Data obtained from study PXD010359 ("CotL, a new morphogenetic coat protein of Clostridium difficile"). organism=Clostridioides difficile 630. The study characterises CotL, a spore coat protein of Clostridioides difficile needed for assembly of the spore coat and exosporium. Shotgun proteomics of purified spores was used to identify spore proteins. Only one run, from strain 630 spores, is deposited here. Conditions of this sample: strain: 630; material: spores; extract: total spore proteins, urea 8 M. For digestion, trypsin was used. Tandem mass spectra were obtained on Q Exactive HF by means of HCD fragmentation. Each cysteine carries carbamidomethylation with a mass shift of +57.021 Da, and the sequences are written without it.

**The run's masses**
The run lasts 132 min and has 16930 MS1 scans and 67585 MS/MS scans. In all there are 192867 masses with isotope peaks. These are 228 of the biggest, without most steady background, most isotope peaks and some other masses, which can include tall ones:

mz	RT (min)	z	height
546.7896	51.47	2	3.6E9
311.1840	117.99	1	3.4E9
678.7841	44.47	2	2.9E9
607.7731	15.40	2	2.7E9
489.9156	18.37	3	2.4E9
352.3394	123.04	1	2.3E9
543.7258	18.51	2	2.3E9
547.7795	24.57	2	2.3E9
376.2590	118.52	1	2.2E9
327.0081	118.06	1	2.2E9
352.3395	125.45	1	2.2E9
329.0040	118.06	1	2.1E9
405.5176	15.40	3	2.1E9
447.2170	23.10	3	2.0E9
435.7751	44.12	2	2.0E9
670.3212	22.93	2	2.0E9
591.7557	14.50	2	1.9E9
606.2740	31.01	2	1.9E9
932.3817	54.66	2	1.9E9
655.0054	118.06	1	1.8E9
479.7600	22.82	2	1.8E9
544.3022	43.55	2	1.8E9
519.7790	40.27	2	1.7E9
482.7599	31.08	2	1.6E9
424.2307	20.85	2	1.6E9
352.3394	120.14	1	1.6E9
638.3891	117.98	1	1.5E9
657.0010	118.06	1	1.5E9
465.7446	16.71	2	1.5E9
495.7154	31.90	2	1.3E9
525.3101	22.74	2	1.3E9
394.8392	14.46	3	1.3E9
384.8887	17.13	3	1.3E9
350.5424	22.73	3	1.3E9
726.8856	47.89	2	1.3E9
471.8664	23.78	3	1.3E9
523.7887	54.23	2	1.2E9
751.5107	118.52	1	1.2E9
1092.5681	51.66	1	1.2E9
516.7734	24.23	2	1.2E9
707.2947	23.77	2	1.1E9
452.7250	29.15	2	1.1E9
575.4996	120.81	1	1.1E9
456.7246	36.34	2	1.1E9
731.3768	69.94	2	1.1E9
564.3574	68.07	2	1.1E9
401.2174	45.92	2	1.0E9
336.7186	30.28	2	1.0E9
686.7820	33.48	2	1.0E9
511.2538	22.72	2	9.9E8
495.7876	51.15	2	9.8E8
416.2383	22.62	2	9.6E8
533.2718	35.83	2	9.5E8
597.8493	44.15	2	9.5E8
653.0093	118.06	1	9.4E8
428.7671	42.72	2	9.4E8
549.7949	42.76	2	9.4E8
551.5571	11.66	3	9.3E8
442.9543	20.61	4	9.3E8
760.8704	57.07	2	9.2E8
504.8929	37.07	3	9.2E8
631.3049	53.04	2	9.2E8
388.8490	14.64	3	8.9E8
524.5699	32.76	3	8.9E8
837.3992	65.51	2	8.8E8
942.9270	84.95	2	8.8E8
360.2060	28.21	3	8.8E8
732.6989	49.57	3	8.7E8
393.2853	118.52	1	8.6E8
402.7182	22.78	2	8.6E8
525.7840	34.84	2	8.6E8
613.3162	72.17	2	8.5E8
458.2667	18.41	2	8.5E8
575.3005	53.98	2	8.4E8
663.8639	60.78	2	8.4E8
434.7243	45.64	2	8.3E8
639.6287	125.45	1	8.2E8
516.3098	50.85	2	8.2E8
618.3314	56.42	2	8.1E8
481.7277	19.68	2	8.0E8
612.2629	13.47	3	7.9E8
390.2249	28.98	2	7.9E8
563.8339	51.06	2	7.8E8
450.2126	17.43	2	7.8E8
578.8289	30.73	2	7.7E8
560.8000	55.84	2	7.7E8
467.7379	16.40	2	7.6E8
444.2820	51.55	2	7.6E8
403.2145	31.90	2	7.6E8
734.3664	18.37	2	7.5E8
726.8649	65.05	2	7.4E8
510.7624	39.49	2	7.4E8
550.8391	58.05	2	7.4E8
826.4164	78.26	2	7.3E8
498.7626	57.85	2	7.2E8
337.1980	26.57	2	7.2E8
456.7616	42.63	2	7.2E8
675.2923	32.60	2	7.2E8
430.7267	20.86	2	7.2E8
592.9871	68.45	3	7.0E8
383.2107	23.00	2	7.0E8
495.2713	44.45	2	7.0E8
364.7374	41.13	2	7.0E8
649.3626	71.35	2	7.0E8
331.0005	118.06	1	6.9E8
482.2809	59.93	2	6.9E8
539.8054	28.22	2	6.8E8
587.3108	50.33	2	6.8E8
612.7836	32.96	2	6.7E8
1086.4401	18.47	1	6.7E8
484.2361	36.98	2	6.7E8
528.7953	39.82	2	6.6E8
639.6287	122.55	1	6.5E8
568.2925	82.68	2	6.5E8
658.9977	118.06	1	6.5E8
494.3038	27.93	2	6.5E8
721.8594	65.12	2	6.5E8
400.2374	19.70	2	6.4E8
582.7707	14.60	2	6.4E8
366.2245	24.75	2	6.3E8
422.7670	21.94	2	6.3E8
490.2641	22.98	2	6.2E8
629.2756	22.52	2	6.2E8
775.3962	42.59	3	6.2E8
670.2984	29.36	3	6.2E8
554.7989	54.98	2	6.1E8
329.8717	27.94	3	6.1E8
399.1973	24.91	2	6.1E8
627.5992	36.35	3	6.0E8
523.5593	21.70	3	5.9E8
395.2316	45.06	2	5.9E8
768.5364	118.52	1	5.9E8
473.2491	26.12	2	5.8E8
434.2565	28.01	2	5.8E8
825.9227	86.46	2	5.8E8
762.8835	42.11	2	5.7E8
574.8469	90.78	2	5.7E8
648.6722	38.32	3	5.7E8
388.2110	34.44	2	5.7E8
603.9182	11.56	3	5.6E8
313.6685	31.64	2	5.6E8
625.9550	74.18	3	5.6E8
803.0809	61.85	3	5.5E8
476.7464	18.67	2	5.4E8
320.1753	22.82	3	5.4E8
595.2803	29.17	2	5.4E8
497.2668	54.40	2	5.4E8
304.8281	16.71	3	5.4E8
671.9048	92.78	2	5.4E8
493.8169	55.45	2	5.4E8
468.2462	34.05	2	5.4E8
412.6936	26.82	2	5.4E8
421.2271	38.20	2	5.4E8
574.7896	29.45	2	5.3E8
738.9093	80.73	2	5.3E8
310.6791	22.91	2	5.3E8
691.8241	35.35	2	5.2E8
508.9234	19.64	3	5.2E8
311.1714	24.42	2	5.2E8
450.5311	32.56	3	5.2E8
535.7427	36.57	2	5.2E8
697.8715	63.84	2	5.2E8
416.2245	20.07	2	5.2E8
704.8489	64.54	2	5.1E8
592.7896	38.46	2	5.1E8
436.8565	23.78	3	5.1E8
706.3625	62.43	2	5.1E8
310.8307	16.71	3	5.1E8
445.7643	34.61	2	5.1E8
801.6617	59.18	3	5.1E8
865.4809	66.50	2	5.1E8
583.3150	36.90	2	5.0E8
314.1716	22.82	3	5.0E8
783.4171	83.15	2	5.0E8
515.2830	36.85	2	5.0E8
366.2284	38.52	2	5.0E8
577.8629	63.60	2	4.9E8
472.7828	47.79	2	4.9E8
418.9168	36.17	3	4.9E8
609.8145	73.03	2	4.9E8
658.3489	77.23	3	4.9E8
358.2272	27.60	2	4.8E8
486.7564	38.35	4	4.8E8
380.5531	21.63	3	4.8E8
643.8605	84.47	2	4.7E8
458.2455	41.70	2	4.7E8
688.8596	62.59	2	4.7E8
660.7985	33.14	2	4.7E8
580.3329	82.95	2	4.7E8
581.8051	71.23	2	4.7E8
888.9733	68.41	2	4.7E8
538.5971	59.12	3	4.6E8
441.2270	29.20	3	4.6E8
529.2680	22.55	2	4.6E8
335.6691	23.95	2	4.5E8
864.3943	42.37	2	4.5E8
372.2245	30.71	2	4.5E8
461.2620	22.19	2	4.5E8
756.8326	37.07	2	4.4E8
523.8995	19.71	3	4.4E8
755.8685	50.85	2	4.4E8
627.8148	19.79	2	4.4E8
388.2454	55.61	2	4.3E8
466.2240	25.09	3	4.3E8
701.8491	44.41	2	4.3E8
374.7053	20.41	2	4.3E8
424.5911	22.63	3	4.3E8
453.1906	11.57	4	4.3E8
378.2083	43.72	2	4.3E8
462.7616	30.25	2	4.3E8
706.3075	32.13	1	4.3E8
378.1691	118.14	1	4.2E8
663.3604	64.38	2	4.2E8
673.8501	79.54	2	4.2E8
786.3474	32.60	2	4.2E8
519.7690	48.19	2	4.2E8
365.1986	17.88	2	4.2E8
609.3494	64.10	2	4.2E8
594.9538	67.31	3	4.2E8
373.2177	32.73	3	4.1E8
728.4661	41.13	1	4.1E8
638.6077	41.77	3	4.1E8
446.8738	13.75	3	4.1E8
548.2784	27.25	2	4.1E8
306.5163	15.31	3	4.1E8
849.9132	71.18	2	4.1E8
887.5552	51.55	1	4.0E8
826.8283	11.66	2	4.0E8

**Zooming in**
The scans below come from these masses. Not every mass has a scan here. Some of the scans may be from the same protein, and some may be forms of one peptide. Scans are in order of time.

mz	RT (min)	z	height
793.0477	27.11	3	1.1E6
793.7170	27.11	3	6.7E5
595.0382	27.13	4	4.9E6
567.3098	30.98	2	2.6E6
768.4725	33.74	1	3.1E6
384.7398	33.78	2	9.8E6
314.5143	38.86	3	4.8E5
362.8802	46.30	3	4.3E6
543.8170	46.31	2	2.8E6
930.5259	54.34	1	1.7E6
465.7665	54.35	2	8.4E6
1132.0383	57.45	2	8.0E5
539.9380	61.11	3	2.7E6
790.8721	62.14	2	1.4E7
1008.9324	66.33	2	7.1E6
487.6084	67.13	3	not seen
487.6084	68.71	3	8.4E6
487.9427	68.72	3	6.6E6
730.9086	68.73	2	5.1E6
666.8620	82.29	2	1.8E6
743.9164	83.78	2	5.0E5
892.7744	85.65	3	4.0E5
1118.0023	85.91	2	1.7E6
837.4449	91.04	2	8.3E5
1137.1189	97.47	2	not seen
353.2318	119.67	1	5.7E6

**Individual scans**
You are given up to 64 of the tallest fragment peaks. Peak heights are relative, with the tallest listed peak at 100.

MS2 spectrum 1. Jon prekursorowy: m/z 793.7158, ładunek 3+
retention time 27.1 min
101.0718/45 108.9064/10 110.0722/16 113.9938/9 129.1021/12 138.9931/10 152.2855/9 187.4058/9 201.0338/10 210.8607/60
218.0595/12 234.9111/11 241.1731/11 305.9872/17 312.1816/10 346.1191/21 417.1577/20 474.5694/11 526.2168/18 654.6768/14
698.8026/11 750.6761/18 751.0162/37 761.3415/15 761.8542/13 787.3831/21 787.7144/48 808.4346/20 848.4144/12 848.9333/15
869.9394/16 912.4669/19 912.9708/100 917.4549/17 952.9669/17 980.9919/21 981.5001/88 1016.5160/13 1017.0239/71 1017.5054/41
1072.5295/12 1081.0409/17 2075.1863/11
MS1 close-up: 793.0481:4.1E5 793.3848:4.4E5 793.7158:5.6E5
Best candidate: GCQAHSTTILNRDDEQTFRK with an M+2 precursor, 85%; or GCQAHSTTILN[Deamidated]RDDEQTFRK with an M+1 precursor, 5%
Deamidation and a 13C precursor both add about 1 Da.
Explained peaks, assuming the first:
101.07,Imm-Q
110.07,Imm-H
129.10,y1-H2O
218.06,b2
346.12,b3
417.16,b4
787.38,precursor-NH3^3
787.71,precursor-NH3^3+i
808.43,y6
912.47,y15^2
912.97,y15^2+i
980.99,y16^2
981.50,y16^2+i
1016.52,y17^2
1017.02,y17^2+i

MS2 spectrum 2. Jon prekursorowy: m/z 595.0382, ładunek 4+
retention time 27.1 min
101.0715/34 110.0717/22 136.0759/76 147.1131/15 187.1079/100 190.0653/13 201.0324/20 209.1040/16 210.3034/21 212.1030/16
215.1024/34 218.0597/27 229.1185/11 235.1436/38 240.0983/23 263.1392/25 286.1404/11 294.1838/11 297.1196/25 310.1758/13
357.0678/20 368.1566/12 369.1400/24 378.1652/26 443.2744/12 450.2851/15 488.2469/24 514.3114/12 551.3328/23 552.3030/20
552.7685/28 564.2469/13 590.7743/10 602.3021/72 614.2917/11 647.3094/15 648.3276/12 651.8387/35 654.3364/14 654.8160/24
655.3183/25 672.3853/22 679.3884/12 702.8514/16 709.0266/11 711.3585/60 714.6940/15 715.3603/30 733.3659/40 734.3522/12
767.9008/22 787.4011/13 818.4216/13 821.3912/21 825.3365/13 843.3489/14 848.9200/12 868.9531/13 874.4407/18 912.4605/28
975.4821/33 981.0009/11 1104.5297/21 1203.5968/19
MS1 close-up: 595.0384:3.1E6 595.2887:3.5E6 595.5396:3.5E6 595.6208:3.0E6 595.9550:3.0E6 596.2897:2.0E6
Best candidate: GCQAHSTTILNRDDEQTFRK, 99%
Explained peaks:
101.07,Imm-Q
110.07,Imm-H
147.11,y1
190.07,a2
218.06,b2
450.29,y3
551.33,y4
590.77,precursor-NH3^4
654.34,y16^3
654.82,y10^2
655.32,y10^2+i
679.39,y5
702.85,y11-NH3^2
711.36,y11^2
767.90,y12^2
818.42,y13^2
825.34,b8-H2O
843.35,b8
868.95,y14^2
912.46,y15^2
981.00,y16^2

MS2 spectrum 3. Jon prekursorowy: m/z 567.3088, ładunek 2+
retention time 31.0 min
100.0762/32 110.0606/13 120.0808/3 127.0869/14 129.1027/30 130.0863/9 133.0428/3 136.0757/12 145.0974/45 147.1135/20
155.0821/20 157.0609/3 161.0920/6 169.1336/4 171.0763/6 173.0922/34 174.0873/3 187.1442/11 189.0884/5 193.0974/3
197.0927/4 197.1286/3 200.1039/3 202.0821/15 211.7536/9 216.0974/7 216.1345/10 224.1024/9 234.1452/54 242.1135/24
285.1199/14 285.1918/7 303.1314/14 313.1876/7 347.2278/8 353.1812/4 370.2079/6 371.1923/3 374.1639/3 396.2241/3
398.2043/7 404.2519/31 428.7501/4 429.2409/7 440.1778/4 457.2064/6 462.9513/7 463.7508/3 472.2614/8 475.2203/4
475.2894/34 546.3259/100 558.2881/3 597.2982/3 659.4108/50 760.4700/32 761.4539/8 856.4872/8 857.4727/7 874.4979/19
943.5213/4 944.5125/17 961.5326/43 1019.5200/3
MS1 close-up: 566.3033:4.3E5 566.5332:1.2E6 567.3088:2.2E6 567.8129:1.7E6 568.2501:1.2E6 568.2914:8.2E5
Best candidate: not identified

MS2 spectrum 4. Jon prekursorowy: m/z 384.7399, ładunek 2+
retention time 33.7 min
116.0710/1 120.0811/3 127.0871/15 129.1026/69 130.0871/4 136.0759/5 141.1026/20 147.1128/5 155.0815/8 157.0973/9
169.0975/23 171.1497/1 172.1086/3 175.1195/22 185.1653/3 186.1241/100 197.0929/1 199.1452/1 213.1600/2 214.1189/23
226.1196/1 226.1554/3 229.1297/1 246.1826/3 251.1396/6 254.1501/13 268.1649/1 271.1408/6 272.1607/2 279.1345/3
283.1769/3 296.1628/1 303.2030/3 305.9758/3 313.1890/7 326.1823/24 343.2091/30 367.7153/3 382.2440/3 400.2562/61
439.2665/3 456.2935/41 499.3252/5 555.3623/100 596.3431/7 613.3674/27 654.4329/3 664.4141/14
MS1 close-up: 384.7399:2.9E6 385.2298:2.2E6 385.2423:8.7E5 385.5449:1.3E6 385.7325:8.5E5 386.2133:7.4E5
Best candidate: NVVLPAR, 99%
Explained peaks:
141.10,int PA-CO
169.10,int PA
171.15,int VV-CO
175.12,y1
185.17,int VL-CO
186.12,a2
197.09,b2-NH3
199.15,int VV
213.16,int VL
214.12,b2
229.13,y2-NH3
296.16,b3-NH3
313.19,b3
326.18,y3-NH3
343.21,y3
439.27,y4-NH3
456.29,y4
555.36,y5
654.43,y6

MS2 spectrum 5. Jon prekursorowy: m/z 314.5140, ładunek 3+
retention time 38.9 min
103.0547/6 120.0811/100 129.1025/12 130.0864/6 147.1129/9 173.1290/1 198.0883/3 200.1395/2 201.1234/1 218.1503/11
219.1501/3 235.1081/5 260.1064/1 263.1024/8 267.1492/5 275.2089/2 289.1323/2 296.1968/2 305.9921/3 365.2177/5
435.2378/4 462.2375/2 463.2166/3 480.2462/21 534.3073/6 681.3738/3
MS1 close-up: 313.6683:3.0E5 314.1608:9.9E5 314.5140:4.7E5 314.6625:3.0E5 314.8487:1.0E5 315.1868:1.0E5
Best candidate: IFFVCKK, 95%
Explained peaks:
120.08,Imm-F
129.10,y1-H2O
130.09,y1-NH3
147.11,y1
260.11,int VC
275.21,y2
289.13,int CK
435.24,y3
534.31,y4
681.37,y5

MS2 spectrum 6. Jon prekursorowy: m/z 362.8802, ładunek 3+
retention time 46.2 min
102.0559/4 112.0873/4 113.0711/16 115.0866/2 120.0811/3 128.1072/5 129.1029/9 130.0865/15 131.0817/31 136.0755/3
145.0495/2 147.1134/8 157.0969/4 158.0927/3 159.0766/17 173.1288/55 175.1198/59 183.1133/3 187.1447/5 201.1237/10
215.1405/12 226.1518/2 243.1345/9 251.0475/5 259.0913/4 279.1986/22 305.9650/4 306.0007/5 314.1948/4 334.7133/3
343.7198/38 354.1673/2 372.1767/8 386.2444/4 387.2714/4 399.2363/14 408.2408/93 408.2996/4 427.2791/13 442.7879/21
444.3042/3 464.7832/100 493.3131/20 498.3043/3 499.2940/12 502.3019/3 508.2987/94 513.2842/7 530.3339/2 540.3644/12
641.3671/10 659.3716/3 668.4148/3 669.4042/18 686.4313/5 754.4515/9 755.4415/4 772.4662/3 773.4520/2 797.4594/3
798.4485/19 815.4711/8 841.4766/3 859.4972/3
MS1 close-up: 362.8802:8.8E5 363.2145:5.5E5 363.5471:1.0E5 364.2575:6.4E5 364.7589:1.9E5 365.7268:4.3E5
Best candidate: ASIEEIIRR, 99%
Explained peaks:
102.06,Imm-E
112.09,Imm-R-NH3
131.08,a2
158.09,y1-NH3
159.08,b2
173.13,int SI-CO
175.12,y1
183.11,int SI-H2O
201.12,int SI
215.14,int IE-CO
243.13,int IE
259.09,int EE
279.20,y4^2
314.19,y2-NH3
334.71,y5-H2O^2
343.72,y5^2
354.17,int IEE-H2O
372.18,int IEE
399.24,y6-H2O^2
408.24,y6^2
427.28,y3-NH3
444.30,y3
464.78,y7^2
499.29,y8-H2O^2
508.30,y8^2
540.36,y4-NH3
668.41,y5-H2O
669.40,y5-NH3
686.43,y5
797.46,y6-H2O
798.45,y6-NH3
815.47,y6

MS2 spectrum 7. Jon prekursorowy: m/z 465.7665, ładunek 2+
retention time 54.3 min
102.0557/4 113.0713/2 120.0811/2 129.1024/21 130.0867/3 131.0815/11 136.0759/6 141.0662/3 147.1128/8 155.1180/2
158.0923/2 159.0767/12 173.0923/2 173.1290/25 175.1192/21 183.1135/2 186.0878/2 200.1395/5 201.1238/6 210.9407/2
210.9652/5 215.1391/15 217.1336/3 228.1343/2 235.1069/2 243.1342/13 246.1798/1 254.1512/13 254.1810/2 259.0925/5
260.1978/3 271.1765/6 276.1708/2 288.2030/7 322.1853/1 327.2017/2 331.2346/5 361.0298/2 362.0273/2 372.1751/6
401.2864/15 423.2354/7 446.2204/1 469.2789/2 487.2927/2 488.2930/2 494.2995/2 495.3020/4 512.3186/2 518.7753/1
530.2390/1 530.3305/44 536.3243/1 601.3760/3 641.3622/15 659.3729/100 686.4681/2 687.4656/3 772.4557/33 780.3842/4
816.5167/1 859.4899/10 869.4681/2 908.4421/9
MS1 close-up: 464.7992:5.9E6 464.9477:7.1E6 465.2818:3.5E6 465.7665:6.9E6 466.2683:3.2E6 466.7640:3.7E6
Against scan 6, this peptide measures about 156.10 Da lighter. The peaks in common include that scan's b2 and y1. Shifted by that mass: scan 6's y3 to 288.20 (y2 here), y5 to 530.33 (y4 here), y6 to 659.37 (y5 here).
Best candidate: ASIEEIIR, 99%
Explained peaks:
102.06,Imm-E
131.08,a2
141.07,b2-H2O
158.09,y1-NH3
159.08,b2
173.13,int SI-CO
175.12,y1
183.11,int SI-H2O
201.12,int SI
215.14,int IE-CO
243.13,int IE
254.15,b3-H2O
259.09,int EE
271.18,y2-NH3
288.20,y2
372.18,int IEE
401.29,y3
512.32,y4-H2O
530.33,y4
641.36,y5-H2O
659.37,y5
772.46,y6
859.49,y7

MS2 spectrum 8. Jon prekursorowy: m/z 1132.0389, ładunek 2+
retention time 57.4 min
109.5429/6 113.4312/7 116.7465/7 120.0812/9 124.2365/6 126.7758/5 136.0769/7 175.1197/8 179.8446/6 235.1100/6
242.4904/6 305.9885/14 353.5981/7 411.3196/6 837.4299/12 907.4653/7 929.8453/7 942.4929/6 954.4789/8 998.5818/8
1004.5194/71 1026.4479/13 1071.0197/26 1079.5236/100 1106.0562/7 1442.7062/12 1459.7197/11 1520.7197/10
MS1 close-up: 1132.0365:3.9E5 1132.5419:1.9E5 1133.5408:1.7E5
Best candidate: unassigned

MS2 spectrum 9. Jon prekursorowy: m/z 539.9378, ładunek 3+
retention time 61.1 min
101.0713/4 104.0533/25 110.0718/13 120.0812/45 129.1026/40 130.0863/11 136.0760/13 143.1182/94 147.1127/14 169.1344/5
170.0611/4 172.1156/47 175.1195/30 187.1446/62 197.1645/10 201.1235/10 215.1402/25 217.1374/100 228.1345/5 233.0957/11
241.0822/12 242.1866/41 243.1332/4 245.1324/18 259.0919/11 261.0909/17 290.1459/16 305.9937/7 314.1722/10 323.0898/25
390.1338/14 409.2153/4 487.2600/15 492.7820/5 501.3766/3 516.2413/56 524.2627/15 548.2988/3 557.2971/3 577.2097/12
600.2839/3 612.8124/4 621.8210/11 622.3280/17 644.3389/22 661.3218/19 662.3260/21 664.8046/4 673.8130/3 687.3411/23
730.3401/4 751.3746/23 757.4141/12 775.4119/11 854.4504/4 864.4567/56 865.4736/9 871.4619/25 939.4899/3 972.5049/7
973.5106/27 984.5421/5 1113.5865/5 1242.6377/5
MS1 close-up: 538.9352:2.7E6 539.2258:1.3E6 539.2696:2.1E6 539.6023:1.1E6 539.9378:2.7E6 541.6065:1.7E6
Best candidate: MIMEELNLKPEDR, 99%
Explained peaks:
104.05,Imm-M
175.12,y1
217.14,a2
245.13,b2
290.15,y2
390.13,int MEE
492.78,y8^2
516.24,y4
548.30,y9-H2O^2
557.30,y9^2
612.81,y10-H2O^2
621.82,y10^2
644.34,y5
687.34,y11^2
757.41,y6
854.45,y7-NH3
871.46,y7
984.54,y8
1113.59,y9
1242.64,y10

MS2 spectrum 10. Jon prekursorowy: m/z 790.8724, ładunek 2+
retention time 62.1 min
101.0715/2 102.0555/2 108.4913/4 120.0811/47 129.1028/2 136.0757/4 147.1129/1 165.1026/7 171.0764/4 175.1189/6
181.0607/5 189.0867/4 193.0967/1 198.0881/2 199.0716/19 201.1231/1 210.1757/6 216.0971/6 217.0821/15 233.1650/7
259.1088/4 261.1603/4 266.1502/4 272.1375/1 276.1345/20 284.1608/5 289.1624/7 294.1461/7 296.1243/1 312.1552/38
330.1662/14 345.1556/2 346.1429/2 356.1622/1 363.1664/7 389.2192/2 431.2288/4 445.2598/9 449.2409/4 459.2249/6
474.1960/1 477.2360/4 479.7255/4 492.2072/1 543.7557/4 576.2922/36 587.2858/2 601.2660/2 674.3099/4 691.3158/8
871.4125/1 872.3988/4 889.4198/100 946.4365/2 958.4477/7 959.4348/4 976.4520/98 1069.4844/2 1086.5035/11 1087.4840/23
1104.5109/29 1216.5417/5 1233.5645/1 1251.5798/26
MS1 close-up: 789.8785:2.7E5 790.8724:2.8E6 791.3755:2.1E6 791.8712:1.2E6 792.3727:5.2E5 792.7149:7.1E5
Best candidate: ESIFQSPTDMGVNR, 99%
Explained peaks:
101.07,Imm-Q
102.06,a1
120.08,Imm-F
175.12,y1
189.09,a2
198.09,int QS-H2O
199.07,b2-H2O
201.12,int SI
216.10,int QS
217.08,b2
233.17,int IF-CO
261.16,int IF
272.14,y2-NH3
276.13,int FQ
289.16,y2
312.16,b3-H2O
330.17,b3
345.16,int FQS-H2O
363.17,int FQS
389.22,int IFQ
449.24,a4
459.22,b4-H2O
477.24,b4
479.73,y9-H2O^2
543.76,y10-H2O^2
576.29,y5
587.29,b5-H2O
601.27,int PTDMGV
674.31,b6-H2O
691.32,y6
871.41,y8-H2O
889.42,y8
958.45,y9-H2O
959.43,y9-NH3
976.45,y9
1086.50,y10-H2O
1087.48,y10-NH3
1104.51,y10
1233.56,y11-H2O
1251.58,y11

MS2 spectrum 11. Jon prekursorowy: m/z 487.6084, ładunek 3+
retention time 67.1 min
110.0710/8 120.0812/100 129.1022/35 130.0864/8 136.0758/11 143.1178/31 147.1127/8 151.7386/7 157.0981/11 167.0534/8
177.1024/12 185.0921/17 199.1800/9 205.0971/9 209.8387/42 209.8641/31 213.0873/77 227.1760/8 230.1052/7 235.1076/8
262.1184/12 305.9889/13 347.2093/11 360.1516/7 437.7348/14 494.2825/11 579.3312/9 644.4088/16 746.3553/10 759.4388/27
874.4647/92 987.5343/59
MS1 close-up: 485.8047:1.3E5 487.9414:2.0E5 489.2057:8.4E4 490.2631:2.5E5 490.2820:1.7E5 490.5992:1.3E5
Best candidate: VGFGIIDDEVIRK, 99%
Explained peaks:
120.08,Imm-F
129.10,a2
130.09,y1-NH3
147.11,y1
157.10,b2
177.10,int GF-CO
199.18,int II-CO
205.10,int GF
227.18,int II
262.12,int GFG
437.73,y7^2
494.28,y8^2
579.33,y10^2
644.41,y5
759.44,y6
874.46,y7
987.53,y8

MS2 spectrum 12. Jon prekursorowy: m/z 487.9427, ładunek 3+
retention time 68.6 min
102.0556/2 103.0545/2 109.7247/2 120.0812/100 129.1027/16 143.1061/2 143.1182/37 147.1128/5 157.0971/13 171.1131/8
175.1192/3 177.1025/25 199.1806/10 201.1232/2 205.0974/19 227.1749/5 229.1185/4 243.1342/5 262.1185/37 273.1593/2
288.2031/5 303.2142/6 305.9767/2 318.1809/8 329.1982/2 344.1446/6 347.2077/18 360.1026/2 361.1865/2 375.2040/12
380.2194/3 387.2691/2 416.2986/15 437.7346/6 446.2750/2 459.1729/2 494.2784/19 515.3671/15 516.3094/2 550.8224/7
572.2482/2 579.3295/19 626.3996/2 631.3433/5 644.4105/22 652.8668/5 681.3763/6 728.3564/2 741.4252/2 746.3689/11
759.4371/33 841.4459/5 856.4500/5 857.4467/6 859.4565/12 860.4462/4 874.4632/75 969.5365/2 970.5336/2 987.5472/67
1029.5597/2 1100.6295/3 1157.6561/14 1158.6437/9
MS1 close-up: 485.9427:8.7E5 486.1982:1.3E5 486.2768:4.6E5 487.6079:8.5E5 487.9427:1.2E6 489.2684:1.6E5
Best candidate: VGFGIIDDEVIRK with an M+1 precursor, 99%
Explained peaks:
102.06,Imm-E
120.08,Imm-F
129.10,a2
143.12,int GI-CO
147.11,y1
157.10,b2
171.11,int GI
177.10,int GF-CO
199.18,int II-CO
201.12,int ID-CO
205.10,int GF
227.17,int II
229.12,int ID
262.12,int GFG
303.21,y2
318.18,int FGI
344.14,int IDD
360.10,int DDE
361.19,b4
375.20,int GFGI
380.22,y6^2
416.30,y3
437.73,y7^2
459.17,int DDEV
494.28,y8^2
515.37,y4
550.82,y9^2
579.33,y10^2
626.40,y5-H2O
644.41,y5
652.87,y11^2
681.38,y12^2
741.43,y6-H2O
759.44,y6
856.45,y7-H2O
857.45,y7-H2O+i
874.46,y7
969.54,y8-H2O
970.53,y8-H2O+i
987.55,y8
1100.63,y9
1157.66,y10

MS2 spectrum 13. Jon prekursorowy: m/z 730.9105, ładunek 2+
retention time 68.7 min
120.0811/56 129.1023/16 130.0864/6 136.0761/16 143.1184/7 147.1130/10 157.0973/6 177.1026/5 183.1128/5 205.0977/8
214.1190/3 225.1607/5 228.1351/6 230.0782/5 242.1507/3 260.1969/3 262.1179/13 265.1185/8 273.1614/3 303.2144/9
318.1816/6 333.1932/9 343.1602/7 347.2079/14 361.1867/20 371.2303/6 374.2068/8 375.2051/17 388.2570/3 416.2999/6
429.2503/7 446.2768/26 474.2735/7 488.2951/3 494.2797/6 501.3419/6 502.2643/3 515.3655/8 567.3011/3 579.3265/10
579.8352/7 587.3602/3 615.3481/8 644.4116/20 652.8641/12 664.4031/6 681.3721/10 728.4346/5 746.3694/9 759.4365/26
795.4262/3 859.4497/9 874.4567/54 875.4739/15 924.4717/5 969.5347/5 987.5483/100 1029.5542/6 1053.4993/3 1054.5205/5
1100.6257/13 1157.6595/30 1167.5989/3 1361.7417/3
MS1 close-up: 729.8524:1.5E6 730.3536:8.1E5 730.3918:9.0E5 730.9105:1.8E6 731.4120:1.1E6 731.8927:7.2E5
The same neutral mass as scan 11, at another charge, but 2 min later. Shared peaks include that scan's b2, y1, y5, y6, y7, y8, y8^2 and y10^2.
Best candidate: VGFGIIDDEVIRK, 99%
Explained peaks:
120.08,Imm-F
129.10,a2
130.09,y1-NH3
147.11,y1
157.10,b2
177.10,int GF-CO
205.10,int GF
262.12,int GFG
303.21,y2
318.18,int FGI
333.19,a4
361.19,b4
375.21,int GFGI
416.30,y3
446.28,a5
474.27,b5
494.28,y8^2
515.37,y4
579.33,y10^2
587.36,b6
644.41,y5
652.86,y11^2
681.37,y12^2
759.44,y6
874.46,y7
969.53,y8-H2O
987.55,y8
1100.63,y9
1157.66,y10
1361.74,y12

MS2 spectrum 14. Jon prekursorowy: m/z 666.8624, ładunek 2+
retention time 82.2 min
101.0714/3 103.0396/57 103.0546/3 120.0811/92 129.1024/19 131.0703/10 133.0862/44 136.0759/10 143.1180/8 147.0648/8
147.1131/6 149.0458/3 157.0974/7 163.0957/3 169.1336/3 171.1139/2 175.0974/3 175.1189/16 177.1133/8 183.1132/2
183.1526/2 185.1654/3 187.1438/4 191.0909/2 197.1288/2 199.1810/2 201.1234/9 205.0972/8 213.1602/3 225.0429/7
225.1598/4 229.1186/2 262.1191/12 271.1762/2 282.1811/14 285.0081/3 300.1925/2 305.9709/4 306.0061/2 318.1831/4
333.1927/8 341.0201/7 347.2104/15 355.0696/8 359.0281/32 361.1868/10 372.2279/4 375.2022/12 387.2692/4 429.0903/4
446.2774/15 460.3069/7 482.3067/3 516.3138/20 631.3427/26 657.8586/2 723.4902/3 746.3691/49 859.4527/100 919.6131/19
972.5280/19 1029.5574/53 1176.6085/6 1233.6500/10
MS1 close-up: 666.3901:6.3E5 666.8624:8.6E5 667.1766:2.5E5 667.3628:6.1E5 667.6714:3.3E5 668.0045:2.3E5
Against scan 11, this peptide measures about 128.09 Da lighter. Recurring here: that scan's b2. Moved by the same mass: scan 11's y5 to 516.31 (y4 here), y6 to 631.34 (y5 here), y7 to 746.37 (y6 here), y8 to 859.45 (y7 here).
Best candidate: VGFGIIDDEVIR, 99%
Explained peaks:
120.08,Imm-F
129.10,a2
143.12,int GI-CO
157.10,b2
171.11,int GI
175.12,y1
185.17,int VI-CO
201.12,int ID-CO
205.10,int GF
213.16,int VI
229.12,int ID
262.12,int GFG
271.18,y2-NH3
318.18,int FGI
333.19,a4
361.19,b4
375.20,int GFGI
387.27,y3
516.31,y4
631.34,y5
657.86,precursor-H2O^2
746.37,y6
859.45,y7
972.53,y8
1029.56,y9
1233.65,y11

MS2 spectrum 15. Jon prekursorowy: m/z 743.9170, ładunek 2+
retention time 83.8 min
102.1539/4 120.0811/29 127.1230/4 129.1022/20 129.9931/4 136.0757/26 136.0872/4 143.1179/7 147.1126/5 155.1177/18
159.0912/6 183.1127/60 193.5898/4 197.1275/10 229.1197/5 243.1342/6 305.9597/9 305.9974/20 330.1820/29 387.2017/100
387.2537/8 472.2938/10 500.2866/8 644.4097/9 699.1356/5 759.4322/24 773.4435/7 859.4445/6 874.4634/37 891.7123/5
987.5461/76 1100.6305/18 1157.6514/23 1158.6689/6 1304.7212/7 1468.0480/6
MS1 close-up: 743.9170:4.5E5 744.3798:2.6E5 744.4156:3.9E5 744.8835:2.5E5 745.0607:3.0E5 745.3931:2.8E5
Relative to scan 13, the neutral mass is about 26.01 Da heavier. Recurring here: scan 13's y1, y5, y6, y7, y8, y9 and y10. Moved by the same mass: that scan's b2 to 183.11, b4 to 387.20, b5 to 500.29.
Best candidate: [Delta:H(2)C(2)]-VGFGIIDDEVIRK, 85%; or other, 15%
Explained peaks:
120.08,Imm-F
129.10,y1-H2O
147.11,y1
155.12,a2
183.11,b2
229.12,int ID
330.18,b3
387.20,b4
472.29,a5
500.29,b5
644.41,y5
759.43,y6
874.46,y7
987.55,y8
1100.63,y9
1157.65,y10
1304.72,y11

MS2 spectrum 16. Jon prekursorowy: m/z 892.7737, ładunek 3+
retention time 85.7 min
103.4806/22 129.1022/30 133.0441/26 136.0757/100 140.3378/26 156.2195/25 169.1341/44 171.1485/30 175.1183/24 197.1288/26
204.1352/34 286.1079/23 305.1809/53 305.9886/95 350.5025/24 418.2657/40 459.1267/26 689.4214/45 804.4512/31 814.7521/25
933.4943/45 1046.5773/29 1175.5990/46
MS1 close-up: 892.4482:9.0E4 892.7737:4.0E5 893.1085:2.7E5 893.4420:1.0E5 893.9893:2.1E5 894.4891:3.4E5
Best candidate: ESADKNDTCPVVALELEDGTILTGK with an M+1 precursor, 85%; or other, 15%
Explained peaks:
129.10,y1-H2O
133.04,Imm-C(cam)
204.14,y2
305.18,y3
418.27,y4
689.42,y7
804.45,y8
933.49,y9
1046.58,y10

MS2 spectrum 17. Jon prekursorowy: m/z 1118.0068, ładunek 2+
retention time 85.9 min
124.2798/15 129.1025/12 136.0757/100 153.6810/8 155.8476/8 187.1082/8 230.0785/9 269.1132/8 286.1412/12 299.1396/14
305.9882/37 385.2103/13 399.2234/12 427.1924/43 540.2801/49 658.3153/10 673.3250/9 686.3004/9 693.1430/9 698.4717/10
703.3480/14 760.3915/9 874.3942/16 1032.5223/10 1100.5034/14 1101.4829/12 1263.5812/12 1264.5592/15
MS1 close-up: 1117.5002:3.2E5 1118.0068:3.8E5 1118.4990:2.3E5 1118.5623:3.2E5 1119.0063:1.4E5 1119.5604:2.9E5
Best candidate: LGIDVTCDPEYPSQNLYYS with an M+1 precursor, 55%; or LGIDVTCDPEYPSQN[Deamidated]LYYS, 10%; or other, 35%
Deamidation and a 13C precursor both add about 1 Da.
Explained peaks, assuming the first:
136.08,Imm-Y
269.11,y2
286.14,int GID
385.21,int GIDV
399.22,b4
427.19,int PSQN
540.28,int PSQNL
874.39,b8
1100.50,b10
1263.58,b11

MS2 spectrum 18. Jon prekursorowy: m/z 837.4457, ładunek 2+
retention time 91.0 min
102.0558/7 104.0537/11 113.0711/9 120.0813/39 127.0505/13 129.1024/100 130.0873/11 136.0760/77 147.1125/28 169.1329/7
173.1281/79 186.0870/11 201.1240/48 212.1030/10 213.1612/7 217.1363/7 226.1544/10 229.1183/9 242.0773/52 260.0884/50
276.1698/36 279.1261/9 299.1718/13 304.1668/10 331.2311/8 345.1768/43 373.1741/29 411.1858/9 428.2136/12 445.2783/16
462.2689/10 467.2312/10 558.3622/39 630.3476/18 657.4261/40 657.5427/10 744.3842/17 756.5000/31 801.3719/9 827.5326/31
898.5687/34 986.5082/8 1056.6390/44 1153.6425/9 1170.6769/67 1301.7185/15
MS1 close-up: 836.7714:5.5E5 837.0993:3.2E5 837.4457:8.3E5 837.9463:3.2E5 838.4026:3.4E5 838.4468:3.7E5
Best candidate: GSDLMNGTAAVVLNAIK, 99%
Explained peaks:
104.05,Imm-M
127.05,b2-H2O
129.10,y1-H2O
130.09,y1-NH3
147.11,y1
186.09,int NA
201.12,int DL-CO
213.16,int VL
229.12,int DL
242.08,b3-H2O
260.09,b3
299.17,int LNA
331.23,y3
345.18,a4
373.17,b4
445.28,y4
558.36,y5
657.43,y6
756.50,y7
827.53,y8
898.57,y9
1056.64,y11
1153.64,y12-NH3
1170.68,y12
1301.72,y13

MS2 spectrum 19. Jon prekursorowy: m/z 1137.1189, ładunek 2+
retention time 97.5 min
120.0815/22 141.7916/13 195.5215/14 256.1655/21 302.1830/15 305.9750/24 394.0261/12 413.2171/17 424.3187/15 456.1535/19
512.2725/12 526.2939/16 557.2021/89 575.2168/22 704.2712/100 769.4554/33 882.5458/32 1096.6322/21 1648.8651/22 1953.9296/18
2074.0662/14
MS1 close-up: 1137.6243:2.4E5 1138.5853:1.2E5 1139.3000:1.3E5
Best candidate: IGNQIVNFYQVDLPGVIEVR, 90%
Explained peaks:
120.08,Imm-F
413.22,b4
526.29,b5
769.46,y7
882.55,y8
1096.63,y10
1648.87,y14

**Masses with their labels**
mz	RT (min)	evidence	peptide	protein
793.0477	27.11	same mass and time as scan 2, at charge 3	GCQAHSTTILNRDDEQTFRK	CD630_08980
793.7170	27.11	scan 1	GCQAHSTTILNRDDEQTFRK with an M+2 precursor	CD630_08980
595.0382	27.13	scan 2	GCQAHSTTILNRDDEQTFRK	CD630_08980
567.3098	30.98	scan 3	unknown	-
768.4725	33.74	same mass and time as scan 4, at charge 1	NVVLPAR	CD630_08980
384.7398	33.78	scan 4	NVVLPAR	CD630_08980
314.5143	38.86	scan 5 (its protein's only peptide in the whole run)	IFFVCKK	Methyltransferase (Q17ZW4) (rests on one peptide)
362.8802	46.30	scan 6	ASIEEIIRR	CD630_08980
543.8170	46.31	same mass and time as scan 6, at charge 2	ASIEEIIRR	CD630_08980
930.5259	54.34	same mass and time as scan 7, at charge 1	ASIEEIIR	CD630_08980
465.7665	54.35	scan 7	ASIEEIIR	CD630_08980
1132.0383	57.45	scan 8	unknown	-
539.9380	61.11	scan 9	MIMEELNLKPEDR	CD630_08980
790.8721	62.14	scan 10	ESIFQSPTDMGVNR	CD630_08980
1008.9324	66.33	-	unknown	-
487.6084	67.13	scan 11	VGFGIIDDEVIRK	CD630_08980
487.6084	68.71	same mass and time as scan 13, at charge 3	VGFGIIDDEVIRK	CD630_08980
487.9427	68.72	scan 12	VGFGIIDDEVIRK with an M+1 precursor	CD630_08980
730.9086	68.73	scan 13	VGFGIIDDEVIRK	CD630_08980
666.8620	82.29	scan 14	VGFGIIDDEVIR	CD630_08980
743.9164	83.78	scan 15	[Delta:H(2)C(2)]-VGFGIIDDEVIRK	CD630_08980
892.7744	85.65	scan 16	ESADKNDTCPVVALELEDGTILTGK with an M+1 precursor	CD630_08980
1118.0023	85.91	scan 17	LGIDVTCDPEYPSQNLYYS with an M+1 precursor (uncertain)	CD630_08980, if the peptide is right
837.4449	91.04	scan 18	GSDLMNGTAAVVLNAIK	CD630_08980
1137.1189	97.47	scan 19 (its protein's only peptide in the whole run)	IGNQIVNFYQVDLPGVIEVR	Conjugative transposon protein Tn1549-like, CTn5-Orf19 (Q187H4) (rests on one peptide)
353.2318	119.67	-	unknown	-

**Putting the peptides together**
- Scans 1, 2, 4, 6, 7, 9, 10, 11, 12, 13, 14, 15, 16 and 18: 10 peptides of UPF0371 protein CD630_08980 (CD630_08980, Q18A92). These scans cover residues 271-306, 329-348, 356-397 and 463-482 of its 501 residues. Scan 17 may belong here too.